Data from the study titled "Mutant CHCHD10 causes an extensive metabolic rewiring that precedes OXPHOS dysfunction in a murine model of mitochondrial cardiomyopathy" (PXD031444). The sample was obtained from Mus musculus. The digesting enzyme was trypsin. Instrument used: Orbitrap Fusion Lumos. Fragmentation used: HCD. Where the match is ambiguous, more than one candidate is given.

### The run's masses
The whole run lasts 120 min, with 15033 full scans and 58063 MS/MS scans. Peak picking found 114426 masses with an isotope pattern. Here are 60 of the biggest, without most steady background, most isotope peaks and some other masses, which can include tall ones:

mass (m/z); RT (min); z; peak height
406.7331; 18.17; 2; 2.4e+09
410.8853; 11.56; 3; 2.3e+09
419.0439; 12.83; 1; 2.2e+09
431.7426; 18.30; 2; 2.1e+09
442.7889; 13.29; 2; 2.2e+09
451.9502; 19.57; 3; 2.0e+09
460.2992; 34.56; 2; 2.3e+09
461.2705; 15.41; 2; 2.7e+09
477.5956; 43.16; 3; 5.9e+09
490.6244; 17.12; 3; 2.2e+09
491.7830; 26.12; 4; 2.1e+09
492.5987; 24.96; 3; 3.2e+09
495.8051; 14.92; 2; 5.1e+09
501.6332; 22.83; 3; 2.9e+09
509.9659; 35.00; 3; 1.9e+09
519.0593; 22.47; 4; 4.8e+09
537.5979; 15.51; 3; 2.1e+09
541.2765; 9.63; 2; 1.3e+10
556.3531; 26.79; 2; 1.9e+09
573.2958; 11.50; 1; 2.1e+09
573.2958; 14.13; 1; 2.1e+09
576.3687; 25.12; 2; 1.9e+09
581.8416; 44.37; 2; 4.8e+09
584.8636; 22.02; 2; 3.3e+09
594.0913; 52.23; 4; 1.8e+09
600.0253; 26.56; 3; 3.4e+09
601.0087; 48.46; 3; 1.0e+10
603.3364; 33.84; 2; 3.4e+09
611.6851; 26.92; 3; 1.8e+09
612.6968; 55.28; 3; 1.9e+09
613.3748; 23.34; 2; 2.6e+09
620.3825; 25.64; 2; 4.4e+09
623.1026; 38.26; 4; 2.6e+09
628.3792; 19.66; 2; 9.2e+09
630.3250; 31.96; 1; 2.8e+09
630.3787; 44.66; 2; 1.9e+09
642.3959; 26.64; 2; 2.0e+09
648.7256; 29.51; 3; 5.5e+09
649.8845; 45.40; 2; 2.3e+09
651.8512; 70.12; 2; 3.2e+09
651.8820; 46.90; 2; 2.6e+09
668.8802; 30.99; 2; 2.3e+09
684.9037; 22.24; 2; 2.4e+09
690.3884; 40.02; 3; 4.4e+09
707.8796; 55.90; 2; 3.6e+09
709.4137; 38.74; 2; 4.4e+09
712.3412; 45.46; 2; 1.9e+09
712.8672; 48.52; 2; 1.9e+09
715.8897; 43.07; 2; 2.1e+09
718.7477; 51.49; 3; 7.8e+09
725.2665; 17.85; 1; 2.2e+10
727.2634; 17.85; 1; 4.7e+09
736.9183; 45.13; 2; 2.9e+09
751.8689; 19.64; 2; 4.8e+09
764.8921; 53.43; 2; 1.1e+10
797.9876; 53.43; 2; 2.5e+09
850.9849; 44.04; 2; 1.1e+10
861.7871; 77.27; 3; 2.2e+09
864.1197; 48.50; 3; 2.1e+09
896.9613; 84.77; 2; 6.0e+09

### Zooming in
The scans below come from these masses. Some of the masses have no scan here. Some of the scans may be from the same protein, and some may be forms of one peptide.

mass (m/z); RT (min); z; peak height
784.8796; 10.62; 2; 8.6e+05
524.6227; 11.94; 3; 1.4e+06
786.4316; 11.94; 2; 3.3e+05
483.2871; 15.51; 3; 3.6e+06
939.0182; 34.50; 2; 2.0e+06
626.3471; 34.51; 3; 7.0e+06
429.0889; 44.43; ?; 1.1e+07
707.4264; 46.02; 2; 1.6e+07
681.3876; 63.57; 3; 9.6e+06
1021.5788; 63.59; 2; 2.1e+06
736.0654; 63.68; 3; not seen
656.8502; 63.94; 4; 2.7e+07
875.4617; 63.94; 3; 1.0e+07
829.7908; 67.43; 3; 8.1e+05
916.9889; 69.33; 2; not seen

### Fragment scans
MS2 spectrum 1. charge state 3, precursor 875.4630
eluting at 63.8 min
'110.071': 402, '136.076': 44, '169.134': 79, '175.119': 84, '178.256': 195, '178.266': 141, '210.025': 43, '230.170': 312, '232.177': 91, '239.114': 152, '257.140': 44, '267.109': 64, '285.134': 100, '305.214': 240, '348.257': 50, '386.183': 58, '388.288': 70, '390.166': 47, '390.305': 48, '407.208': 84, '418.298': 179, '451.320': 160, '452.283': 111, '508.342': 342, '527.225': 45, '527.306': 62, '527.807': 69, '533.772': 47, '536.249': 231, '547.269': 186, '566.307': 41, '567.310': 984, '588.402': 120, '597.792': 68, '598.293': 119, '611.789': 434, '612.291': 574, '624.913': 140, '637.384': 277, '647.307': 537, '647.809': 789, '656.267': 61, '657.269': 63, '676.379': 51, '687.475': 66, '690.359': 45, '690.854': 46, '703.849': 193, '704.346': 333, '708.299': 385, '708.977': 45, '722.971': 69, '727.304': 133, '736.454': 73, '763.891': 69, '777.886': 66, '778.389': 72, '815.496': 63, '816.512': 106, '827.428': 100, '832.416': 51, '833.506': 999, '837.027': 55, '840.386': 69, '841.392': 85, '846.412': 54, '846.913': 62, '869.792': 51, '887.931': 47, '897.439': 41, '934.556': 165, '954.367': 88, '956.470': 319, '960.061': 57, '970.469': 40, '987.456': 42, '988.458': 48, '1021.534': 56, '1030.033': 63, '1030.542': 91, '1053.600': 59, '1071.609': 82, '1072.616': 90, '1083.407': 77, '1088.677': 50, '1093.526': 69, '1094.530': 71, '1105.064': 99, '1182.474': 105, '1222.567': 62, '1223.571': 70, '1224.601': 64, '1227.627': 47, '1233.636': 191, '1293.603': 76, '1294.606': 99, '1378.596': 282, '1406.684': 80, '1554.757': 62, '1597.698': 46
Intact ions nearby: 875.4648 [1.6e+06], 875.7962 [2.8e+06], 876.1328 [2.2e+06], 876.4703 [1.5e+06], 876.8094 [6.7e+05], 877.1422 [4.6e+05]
Candidates, best first:
- [+304.2071]-FDPYEHEALFHTPVEGK[+304.2071]	confident
Source protein: GrpE protein homolog 1, mitochondrial (Grpel1, Q99LP6)
Peak labels: 110.071 [Imm-H], 136.076 [Imm-Y], 239.114 [HT internal], 257.140 [FH-CO internal], 267.109 [EH internal], 285.134 [FH internal], 305.214 [tag ion], 386.183 [FHT internal], 390.166 [PYE internal], 451.320 [y1], 452.283 [b1], 508.342 [y2], 527.225 [PYEH internal], 527.306 [y7-H2O^2], 527.807 [y7-H2O^2+i], 547.269 [b6^2], 567.310 [b2], 611.789 [b7^2], 612.291 [b7^2+i], 637.384 [y3], 647.307 [b8^2], 647.809 [b8^2+i], 656.267 [PYEHE internal], 703.849 [b9^2], 727.304 [PYEHEA internal], 736.454 [y4], 815.496 [y5-H2O], 827.428 [b4], 833.506 [y5], 869.792 [precursor-NH3^3], 934.556 [y6], 956.470 [b5], 1053.600 [y7-H2O], 1071.609 [y7], 1072.616 [y7+i], 1093.526 [b6], 1094.530 [b6+i], 1222.567 [b7], 1223.571 [b7+i], 1293.603 [b8], 1294.606 [b8+i], 1406.684 [b9]

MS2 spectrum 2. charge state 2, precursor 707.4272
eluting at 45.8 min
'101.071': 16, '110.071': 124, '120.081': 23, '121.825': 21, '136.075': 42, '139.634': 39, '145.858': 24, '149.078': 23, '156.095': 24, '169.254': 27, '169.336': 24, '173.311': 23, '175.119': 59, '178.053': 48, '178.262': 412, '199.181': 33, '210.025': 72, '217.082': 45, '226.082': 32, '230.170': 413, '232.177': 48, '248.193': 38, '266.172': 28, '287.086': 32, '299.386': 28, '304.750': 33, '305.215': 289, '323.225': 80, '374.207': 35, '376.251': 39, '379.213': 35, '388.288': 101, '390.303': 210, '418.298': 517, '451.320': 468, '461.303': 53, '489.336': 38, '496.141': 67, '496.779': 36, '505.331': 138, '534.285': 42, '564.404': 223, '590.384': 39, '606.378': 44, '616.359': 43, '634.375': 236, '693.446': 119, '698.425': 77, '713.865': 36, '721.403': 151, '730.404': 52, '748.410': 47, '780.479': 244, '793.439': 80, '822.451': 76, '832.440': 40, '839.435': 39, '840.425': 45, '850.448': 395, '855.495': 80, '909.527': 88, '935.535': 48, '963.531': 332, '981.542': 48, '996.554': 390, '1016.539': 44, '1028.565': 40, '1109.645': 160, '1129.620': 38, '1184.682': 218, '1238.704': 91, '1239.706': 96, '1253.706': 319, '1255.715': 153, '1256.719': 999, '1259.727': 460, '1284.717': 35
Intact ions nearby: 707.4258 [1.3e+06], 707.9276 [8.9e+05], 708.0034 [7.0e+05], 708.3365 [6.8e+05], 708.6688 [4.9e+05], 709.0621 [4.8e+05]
Candidates, best first:
- [+304.2071]-LSESELK[+304.2071]	confident
Source protein: Tropomodulin-3 (Tmod3, Q9JHJ0)
Peak labels: 305.215 [tag ion], 390.303 [a1], 418.298 [b1], 451.320 [y1], 505.331 [b2], 564.404 [y2], 606.378 [a3], 616.359 [b3-H2O], 634.375 [b3], 693.446 [y3], 698.425 [precursor-H2O^2], 721.403 [b4], 780.479 [y4], 822.451 [a5], 832.440 [b5-H2O], 850.448 [b5], 909.527 [y5], 935.535 [a6], 963.531 [b6], 996.554 [y6]

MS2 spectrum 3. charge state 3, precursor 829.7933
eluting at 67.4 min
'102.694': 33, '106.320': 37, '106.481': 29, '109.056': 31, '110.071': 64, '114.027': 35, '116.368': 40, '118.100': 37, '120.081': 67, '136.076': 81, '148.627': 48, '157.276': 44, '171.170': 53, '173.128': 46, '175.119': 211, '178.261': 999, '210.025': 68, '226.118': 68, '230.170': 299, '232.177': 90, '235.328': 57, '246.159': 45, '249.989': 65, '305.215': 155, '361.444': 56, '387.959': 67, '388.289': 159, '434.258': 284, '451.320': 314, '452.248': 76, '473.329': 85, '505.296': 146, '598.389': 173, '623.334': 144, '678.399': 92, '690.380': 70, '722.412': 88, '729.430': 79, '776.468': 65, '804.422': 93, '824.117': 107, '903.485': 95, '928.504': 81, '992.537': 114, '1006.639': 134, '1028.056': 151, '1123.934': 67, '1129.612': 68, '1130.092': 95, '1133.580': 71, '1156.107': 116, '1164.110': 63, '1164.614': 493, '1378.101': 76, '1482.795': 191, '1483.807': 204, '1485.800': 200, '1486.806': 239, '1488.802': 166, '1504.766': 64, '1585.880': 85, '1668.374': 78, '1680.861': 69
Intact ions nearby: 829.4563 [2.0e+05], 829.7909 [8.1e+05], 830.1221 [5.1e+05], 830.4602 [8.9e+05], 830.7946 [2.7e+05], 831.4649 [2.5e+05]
Candidates, best first:
- [+304.2071]-EAQGNVTEAEK[+304.2071]VFMVAR	confident
Source protein: Mitochondrial potassium channel (Ccdc51, Q3URS9)
Peak labels: 120.081 [Imm-F], 175.119 [y1], 246.159 [y2], 305.215 [tag ion], 434.258 [b1], 505.296 [b2], 623.334 [y5], 690.380 [b4], 722.412 [y6], 804.422 [b5], 824.117 [precursor-NH3^3], 903.485 [b6], 1133.580 [b8], 1483.807 [y10]

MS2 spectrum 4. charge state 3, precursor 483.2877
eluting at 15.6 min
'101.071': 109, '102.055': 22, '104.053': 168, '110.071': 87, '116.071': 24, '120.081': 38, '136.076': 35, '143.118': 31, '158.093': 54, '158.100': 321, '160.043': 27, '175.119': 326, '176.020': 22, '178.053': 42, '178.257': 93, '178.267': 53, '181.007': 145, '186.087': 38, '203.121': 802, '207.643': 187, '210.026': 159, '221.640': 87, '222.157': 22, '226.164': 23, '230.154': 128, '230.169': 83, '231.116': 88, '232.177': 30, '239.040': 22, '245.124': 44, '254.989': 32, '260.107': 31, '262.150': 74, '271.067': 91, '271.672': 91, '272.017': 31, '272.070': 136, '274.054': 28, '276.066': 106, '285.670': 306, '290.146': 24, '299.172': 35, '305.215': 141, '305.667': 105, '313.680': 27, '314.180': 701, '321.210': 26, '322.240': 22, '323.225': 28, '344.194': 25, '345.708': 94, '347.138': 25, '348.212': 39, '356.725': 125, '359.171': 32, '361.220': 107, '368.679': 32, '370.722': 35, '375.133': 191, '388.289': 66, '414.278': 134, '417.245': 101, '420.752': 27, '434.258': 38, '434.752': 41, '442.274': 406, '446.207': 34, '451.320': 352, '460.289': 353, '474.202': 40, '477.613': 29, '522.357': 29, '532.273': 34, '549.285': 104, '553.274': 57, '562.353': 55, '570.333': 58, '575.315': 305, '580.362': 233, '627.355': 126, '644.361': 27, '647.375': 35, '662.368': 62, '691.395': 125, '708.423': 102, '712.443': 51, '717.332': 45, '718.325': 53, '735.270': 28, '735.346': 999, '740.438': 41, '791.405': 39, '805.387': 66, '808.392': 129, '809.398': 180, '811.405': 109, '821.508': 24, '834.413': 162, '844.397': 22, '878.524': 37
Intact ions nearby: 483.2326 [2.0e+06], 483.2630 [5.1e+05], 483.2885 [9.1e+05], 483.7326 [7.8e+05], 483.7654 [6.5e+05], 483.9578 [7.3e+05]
Candidates, best first:
- [+304.2071]-HQGLQEK[+304.2071]	confident
Source protein: Vesicle transport protein USE1 (Use1, Q9CQ56)
Peak labels: 101.071 [Imm-Q], 102.055 [Imm-E], 110.071 [Imm-H], 221.640 [b1^2], 226.164 [y1^2], 285.670 [b2^2], 299.172 [QGL internal], 305.215 [tag ion], 305.667 [b3-NH3^2], 314.180 [b3^2], 345.708 [y3-H2O^2], 370.722 [b4^2], 414.278 [a1], 434.752 [b5^2], 442.274 [b1], 451.320 [y1], 477.613 [precursor-NH3^3], 562.353 [y2-H2O], 570.333 [b2], 580.362 [y2], 627.355 [b3], 691.395 [y3-NH3], 708.423 [y3], 712.443 [a4], 740.438 [b4], 821.508 [y4], 878.524 [y5]

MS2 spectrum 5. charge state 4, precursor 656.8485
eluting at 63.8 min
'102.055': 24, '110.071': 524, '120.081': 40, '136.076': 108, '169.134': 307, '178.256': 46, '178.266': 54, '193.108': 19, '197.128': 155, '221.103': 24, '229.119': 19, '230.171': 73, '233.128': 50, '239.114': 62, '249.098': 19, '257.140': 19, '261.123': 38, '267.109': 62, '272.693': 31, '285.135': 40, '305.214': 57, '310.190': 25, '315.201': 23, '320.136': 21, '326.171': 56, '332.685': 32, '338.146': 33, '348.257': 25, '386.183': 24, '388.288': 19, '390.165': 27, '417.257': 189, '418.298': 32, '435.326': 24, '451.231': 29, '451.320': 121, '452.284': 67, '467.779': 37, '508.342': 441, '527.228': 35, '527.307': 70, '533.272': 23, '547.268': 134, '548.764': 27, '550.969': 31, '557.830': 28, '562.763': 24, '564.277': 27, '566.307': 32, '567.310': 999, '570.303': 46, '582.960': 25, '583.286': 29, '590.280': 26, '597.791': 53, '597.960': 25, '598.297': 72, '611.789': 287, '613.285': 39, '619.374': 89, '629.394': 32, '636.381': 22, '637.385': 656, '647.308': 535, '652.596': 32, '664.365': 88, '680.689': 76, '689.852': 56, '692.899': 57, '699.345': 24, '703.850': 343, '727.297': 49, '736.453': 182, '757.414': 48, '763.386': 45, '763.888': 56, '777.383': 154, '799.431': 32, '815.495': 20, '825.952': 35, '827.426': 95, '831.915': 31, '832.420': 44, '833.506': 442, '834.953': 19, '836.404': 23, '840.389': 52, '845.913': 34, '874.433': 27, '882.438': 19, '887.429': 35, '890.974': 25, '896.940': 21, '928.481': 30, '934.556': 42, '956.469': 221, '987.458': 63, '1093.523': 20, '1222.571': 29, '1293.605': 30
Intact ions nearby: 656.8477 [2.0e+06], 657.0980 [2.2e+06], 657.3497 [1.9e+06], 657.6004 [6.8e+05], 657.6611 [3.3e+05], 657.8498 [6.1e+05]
The same neutral mass as scan 1, in a different charge state and at about the same time. Recurring here: that scan's b8^2, b9^2, y1, y2, y3, y4, y5 and y6.
Candidates, best first:
- [+304.2071]-FDPYEHEALFHTPVEGK[+304.2071]	confident
Source protein: GrpE protein homolog 1, mitochondrial (Grpel1, Q99LP6)
Peak labels: 102.055 [Imm-E], 110.071 [Imm-H], 120.081 [Imm-F], 136.076 [Imm-Y], 169.134 [PV-CO internal], 197.128 [PV internal], 221.103 [HT-H2O internal], 229.119 [VE internal], 233.128 [PY-CO internal], 239.114 [HT internal], 249.098 [EH-H2O internal], 257.140 [FH-CO internal], 261.123 [PY internal], 267.109 [EH internal], 285.135 [FH internal], 305.214 [tag ion], 310.190 [y3-H2O^2], 320.136 [HEA-H2O internal], 326.171 [PVE internal], 338.146 [HEA internal], 386.183 [FHT internal], 390.165 [PYE internal], 417.257 [y5^2], 451.231 [HEAL internal], 451.320 [y1], 452.284 [b1], 467.779 [y6^2], 508.342 [y2], 527.228 [PYEH internal], 527.307 [y7-H2O^2], 547.268 [b6^2], 564.277 [b11^3], 567.310 [b2], 597.960 [b12^3], 611.789 [b7^2], 619.374 [y3-H2O], 637.385 [y3], 647.308 [b8^2], 652.596 [precursor-NH3^4], 664.365 [b3], 692.899 [y10-H2O^2], 703.850 [b9^2], 736.453 [y4], 757.414 [y11-H2O^2], 777.383 [b10^2], 799.431 [a4], 815.495 [y5-H2O], 825.952 [y12-H2O^2], 827.426 [b4], 833.506 [y5], 834.953 [y12^2], 845.913 [b11^2], 887.429 [b12-H2O^2], 934.556 [y6], 956.469 [b5], 1093.523 [b6], 1222.571 [b7], 1293.605 [b8]

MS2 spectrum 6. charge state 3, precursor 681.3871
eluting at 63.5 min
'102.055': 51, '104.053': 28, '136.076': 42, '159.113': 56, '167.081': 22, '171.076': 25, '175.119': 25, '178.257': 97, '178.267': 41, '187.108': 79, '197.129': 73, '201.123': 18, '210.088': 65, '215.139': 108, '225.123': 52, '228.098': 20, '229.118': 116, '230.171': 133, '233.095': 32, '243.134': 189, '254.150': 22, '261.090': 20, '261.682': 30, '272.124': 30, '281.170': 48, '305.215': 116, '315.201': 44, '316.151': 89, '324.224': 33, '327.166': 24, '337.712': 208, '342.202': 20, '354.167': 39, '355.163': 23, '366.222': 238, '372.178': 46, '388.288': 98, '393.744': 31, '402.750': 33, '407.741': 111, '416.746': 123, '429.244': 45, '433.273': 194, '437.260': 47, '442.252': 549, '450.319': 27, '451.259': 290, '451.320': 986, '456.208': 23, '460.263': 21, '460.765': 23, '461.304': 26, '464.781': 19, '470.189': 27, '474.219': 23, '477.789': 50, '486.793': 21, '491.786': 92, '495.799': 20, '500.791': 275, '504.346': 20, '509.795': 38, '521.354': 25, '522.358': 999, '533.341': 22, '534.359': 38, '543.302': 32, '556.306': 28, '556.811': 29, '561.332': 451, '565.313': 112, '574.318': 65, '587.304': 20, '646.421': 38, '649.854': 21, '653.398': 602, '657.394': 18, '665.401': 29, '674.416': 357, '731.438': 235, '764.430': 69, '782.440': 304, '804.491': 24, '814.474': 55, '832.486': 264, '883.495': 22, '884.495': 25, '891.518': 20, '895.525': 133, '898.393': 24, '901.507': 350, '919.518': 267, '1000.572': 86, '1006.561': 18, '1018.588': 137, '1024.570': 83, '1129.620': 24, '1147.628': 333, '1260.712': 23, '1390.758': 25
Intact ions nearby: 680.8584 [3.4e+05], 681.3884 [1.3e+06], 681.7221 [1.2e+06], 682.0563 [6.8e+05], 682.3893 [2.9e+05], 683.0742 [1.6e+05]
Candidates, best first:
- [+304.2071]-QQLGTSVELEMAK[+304.2071]	confident
Source protein: Tropomodulin-3 (Tmod3, Q9JHJ0)
Peak labels: 102.055 [Imm-E], 104.053 [Imm-M], 159.113 [SV-CO internal], 187.108 [SV internal], 201.123 [VE-CO internal], 215.139 [EL-CO internal], 225.123 [EL-H2O internal], 229.118 [VE internal], 233.095 [EM-CO internal], 243.134 [EL internal], 261.090 [EM internal], 261.682 [y2^2], 305.215 [tag ion], 316.151 [SVE internal], 342.202 [VEL internal], 354.167 [ELE-H2O internal], 372.178 [ELE internal], 433.273 [b1], 451.320 [y1], 504.346 [y2-H2O], 522.358 [y2], 533.341 [a2], 561.332 [b2], 646.421 [a3], 653.398 [y3], 657.394 [b3-NH3], 674.416 [b3], 731.438 [b4], 764.430 [y4-H2O], 782.440 [y4], 804.491 [a5], 814.474 [b5-H2O], 832.486 [b5], 891.518 [a6], 895.525 [y5], 901.507 [b6-H2O], 919.518 [b6], 1000.572 [b7-H2O], 1006.561 [y6-H2O], 1018.588 [b7], 1024.570 [y6], 1129.620 [b8-H2O], 1147.628 [b8], 1260.712 [b9]

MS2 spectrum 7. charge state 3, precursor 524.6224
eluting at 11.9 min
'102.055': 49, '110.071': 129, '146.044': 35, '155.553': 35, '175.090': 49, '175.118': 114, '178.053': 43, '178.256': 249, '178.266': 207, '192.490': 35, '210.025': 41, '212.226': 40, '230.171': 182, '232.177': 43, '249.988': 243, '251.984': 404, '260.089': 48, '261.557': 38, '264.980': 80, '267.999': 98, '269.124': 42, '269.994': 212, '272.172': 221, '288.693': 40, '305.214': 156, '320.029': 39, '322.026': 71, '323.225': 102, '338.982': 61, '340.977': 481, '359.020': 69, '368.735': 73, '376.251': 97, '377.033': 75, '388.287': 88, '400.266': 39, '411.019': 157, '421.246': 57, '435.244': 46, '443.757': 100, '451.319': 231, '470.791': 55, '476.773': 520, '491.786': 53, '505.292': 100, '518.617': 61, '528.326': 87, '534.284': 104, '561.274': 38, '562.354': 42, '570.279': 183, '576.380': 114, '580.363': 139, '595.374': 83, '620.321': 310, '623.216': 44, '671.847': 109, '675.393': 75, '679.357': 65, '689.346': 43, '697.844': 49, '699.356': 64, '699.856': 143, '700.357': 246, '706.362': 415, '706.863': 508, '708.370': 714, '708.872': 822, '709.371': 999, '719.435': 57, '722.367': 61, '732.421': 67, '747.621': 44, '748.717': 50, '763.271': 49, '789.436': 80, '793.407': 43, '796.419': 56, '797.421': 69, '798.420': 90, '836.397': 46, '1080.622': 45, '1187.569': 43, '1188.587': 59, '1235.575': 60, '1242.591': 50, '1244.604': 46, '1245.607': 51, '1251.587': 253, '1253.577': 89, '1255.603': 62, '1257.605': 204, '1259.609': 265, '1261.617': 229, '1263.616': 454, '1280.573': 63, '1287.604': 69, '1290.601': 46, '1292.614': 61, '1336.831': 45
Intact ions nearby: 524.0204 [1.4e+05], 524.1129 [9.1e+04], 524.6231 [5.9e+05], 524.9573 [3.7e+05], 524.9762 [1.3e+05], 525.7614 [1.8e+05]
Candidates, best first:
- [+304.2071]-AEDSEREK[+304.2071]	probable
Source protein: Mitochondrial potassium channel (Ccdc51, Q3URS9)
Peak labels: 102.055 [Imm-E], 305.214 [tag ion], 368.735 [y3^2], 376.251 [b1], 451.319 [y1], 476.773 [y5^2], 505.292 [b2], 518.617 [precursor-H2O^3], 534.284 [y6^2], 561.274 [b7^2], 562.354 [y2-H2O], 580.363 [y2], 620.321 [b3], 689.346 [b4-H2O], 719.435 [y3-NH3], 836.397 [b5]

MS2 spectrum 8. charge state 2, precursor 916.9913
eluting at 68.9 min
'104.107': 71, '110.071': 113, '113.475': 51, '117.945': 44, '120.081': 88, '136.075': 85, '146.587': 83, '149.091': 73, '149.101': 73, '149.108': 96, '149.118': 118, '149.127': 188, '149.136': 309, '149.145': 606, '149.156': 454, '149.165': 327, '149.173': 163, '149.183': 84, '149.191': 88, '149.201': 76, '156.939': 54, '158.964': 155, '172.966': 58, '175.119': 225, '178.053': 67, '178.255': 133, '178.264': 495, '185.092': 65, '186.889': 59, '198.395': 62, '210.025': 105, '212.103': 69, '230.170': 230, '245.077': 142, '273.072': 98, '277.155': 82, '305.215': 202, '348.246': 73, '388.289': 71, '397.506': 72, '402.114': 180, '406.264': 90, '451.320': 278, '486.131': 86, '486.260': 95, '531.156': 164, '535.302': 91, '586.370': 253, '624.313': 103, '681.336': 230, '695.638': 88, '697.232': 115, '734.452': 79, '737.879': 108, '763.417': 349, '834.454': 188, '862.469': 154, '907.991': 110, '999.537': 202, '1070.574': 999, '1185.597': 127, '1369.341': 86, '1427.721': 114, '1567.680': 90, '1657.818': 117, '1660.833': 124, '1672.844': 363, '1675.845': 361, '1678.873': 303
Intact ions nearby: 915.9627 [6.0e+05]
Candidates, best first:
- [+304.2071]-TELDAHFENLLAR	probable
Source protein: Endophilin-B2 (Sh3glb2, Q8R3V5)
Peak labels: 110.071 [Imm-H], 120.081 [Imm-F], 175.119 [y1], 305.215 [tag ion], 406.264 [b1], 486.260 [b6^2], 535.302 [b2], 586.370 [y5], 624.313 [b8^2], 681.336 [b9^2], 737.879 [b10^2], 763.417 [b4], 834.454 [b5], 862.469 [y7], 907.991 [precursor-H2O^2], 999.537 [y8], 1070.574 [y9], 1185.597 [y10], 1427.721 [y12]

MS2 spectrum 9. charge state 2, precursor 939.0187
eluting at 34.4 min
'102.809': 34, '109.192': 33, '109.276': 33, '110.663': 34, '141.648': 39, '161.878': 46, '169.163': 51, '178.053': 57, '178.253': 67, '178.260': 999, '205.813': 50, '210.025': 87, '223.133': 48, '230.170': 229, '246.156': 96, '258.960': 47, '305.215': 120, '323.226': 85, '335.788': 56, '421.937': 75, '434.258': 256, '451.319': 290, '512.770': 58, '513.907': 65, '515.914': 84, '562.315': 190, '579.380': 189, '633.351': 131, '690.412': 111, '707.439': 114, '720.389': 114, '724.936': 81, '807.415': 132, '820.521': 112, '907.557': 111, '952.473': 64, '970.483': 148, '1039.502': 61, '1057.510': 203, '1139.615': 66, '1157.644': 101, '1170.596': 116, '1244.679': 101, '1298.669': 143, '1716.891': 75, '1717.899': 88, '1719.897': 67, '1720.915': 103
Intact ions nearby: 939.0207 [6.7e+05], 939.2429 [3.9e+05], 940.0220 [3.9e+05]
Candidates, best first:
- [+304.2071]-EQASSYSLQQK[+304.2071]	confident
Source protein: Mitochondrial potassium channel (Ccdc51, Q3URS9)
Peak labels: 305.215 [tag ion], 434.258 [b1], 451.319 [y1], 562.315 [b2], 579.380 [y2], 633.351 [b3], 690.412 [y3-NH3], 707.439 [y3], 720.389 [b4], 807.415 [b5], 820.521 [y4], 907.557 [y5], 952.473 [b6-H2O], 970.483 [b6], 1039.502 [b7-H2O], 1057.510 [b7], 1157.644 [y7], 1170.596 [b8], 1244.679 [y8], 1298.669 [b9]

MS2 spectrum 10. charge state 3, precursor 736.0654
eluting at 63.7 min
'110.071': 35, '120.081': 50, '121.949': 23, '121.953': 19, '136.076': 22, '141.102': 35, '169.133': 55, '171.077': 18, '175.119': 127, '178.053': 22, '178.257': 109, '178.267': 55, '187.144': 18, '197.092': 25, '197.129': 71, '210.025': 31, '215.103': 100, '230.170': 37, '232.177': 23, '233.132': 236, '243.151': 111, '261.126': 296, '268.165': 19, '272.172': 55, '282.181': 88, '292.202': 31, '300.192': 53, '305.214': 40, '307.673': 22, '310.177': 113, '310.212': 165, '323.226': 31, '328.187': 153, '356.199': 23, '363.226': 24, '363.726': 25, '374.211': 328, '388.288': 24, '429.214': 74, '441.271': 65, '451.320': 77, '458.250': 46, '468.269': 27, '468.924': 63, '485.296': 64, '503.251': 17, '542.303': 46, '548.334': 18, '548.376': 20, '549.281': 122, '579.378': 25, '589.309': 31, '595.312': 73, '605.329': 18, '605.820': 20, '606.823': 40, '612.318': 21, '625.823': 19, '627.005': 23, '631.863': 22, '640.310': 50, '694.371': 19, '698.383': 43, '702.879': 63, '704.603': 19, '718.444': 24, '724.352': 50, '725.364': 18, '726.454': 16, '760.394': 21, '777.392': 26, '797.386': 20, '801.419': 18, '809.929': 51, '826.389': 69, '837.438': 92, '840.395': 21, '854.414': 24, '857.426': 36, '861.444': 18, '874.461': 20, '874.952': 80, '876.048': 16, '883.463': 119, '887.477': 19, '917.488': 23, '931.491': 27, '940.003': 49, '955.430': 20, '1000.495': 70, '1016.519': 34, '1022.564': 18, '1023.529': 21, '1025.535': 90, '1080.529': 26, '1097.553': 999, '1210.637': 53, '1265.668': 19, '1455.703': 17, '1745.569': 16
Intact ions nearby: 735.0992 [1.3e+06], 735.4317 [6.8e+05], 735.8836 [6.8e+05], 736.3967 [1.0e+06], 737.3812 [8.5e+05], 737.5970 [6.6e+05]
Candidates, best first:
- [+42.0106]-ATLIFVDK[+304.2071]DNEEPGRR	confident
Source protein: Securin (Pttg1, Q9CQJ7)
Peak labels: 120.081 [Imm-F], 175.119 [y1], 197.092 [b2-H2O], 215.103 [b2], 243.151 [y4^2], 300.192 [a3], 305.214 [tag ion], 307.673 [y5^2], 310.177 [b3-H2O], 328.187 [b3], 429.214 [y7^2], 441.271 [b4], 468.269 [y4-NH3], 485.296 [y4], 627.005 [y13^3], 694.371 [y9-NH3^2], 698.383 [y15^3], 702.879 [y9^2], 725.364 [y6-H2O], 760.394 [y10^2], 801.419 [y11-NH3^2], 809.929 [y11^2], 840.395 [y7-NH3], 857.426 [y7], 861.444 [b12^2], 874.461 [y12-H2O^2], 874.952 [y12-NH3^2], 883.463 [y12^2], 931.491 [y13-NH3^2], 940.003 [y13^2], 955.430 [y8-NH3]

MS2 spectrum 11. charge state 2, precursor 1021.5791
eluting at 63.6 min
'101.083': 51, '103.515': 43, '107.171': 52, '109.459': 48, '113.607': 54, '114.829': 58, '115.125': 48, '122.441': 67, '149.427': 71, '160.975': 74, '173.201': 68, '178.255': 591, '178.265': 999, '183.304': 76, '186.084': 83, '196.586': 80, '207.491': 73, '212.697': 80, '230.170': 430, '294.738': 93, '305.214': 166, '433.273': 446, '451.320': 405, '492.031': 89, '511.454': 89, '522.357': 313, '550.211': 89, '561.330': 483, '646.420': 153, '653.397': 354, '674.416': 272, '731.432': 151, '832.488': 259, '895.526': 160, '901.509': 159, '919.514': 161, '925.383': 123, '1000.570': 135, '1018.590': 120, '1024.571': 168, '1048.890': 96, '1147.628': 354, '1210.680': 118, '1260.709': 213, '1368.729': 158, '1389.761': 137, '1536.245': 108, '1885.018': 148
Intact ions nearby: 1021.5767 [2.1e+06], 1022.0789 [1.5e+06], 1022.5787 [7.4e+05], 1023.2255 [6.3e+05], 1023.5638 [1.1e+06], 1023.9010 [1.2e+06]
The same neutral mass as scan 6, in a different charge state and at about the same time. Shared peaks include that scan's b7, b8, b9, y1, y2, y3, y5 and y6.
Candidates, best first:
- [+304.2071]-QQLGTSVELEMAK[+304.2071]	confident
Source protein: Tropomodulin-3 (Tmod3, Q9JHJ0)
Peak labels: 305.214 [tag ion], 433.273 [b1], 451.320 [y1], 522.357 [y2], 561.330 [b2], 646.420 [a3], 653.397 [y3], 674.416 [b3], 731.432 [b4], 832.488 [b5], 895.526 [y5], 901.509 [b6-H2O], 919.514 [b6], 1000.570 [b7-H2O], 1018.590 [b7], 1024.571 [y6], 1147.628 [b8], 1210.680 [y8], 1260.709 [b9], 1368.729 [y10], 1389.761 [b10]

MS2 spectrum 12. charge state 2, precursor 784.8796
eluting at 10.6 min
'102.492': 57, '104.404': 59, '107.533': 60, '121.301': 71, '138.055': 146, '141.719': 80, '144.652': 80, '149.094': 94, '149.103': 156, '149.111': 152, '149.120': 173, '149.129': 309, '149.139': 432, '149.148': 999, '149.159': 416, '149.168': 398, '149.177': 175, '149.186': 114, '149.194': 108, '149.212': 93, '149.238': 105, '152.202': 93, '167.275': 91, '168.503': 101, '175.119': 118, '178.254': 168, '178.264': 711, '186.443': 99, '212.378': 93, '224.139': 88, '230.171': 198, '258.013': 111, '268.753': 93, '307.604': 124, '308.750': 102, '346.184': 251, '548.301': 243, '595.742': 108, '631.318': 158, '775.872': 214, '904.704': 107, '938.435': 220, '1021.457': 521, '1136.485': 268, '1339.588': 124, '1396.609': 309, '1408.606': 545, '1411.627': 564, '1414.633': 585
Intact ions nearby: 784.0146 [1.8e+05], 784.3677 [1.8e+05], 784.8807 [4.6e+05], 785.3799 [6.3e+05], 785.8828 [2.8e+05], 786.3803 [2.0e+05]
Candidates, best first:
- [+304.2071]-QDSSSEVGENGR	probable
Source protein: Ubiquitin carboxyl-terminal hydrolase 24 (Usp24, B1AY13)
Peak labels: 175.119 [y1], 346.184 [y3], 548.301 [b2], 631.318 [y6], 775.872 [precursor-H2O^2], 938.435 [b6], 1021.457 [y10], 1136.485 [y11]

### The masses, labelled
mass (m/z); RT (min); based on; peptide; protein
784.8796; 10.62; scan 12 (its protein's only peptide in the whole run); [+304.2071]-QDSSSEVGENGR; Usp24 (rests on one peptide)
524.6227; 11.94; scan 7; [+304.2071]-AEDSEREK[+304.2071]; Ccdc51
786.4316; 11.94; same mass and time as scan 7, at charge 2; [+304.2071]-AEDSEREK[+304.2071]; Ccdc51
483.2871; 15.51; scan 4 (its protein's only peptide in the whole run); [+304.2071]-HQGLQEK[+304.2071]; Use1 (rests on one peptide)
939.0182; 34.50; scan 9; [+304.2071]-EQASSYSLQQK[+304.2071]; Ccdc51
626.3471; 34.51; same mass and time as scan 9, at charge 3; [+304.2071]-EQASSYSLQQK[+304.2071]; Ccdc51
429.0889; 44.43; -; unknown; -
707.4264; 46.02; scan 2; [+304.2071]-LSESELK[+304.2071]; Tmod3
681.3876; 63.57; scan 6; [+304.2071]-QQLGTSVELEMAK[+304.2071]; Tmod3
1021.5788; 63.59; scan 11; [+304.2071]-QQLGTSVELEMAK[+304.2071]; Tmod3
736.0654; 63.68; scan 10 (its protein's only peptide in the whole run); [+42.0106]-ATLIFVDK[+304.2071]DNEEPGRR; Pttg1 (rests on one peptide)
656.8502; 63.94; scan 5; [+304.2071]-FDPYEHEALFHTPVEGK[+304.2071]; Grpel1
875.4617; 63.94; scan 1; [+304.2071]-FDPYEHEALFHTPVEGK[+304.2071]; Grpel1
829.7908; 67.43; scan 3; [+304.2071]-EAQGNVTEAEK[+304.2071]VFMVAR; Ccdc51
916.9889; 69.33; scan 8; [+304.2071]-TELDAHFENLLAR; Sh3glb2

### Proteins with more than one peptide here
- Scans 2, 6 and 11: 2 peptides of Tropomodulin-3 (Tmod3, Q9JHJ0). These scans cover residues 24-30 and 295-307 of its 352 residues.
- Scans 3, 7 and 9: 3 peptides of Mitochondrial potassium channel (Ccdc51, Q3URS9). These scans cover residues 94-110, 168-175 and 247-257 of its 406 residues.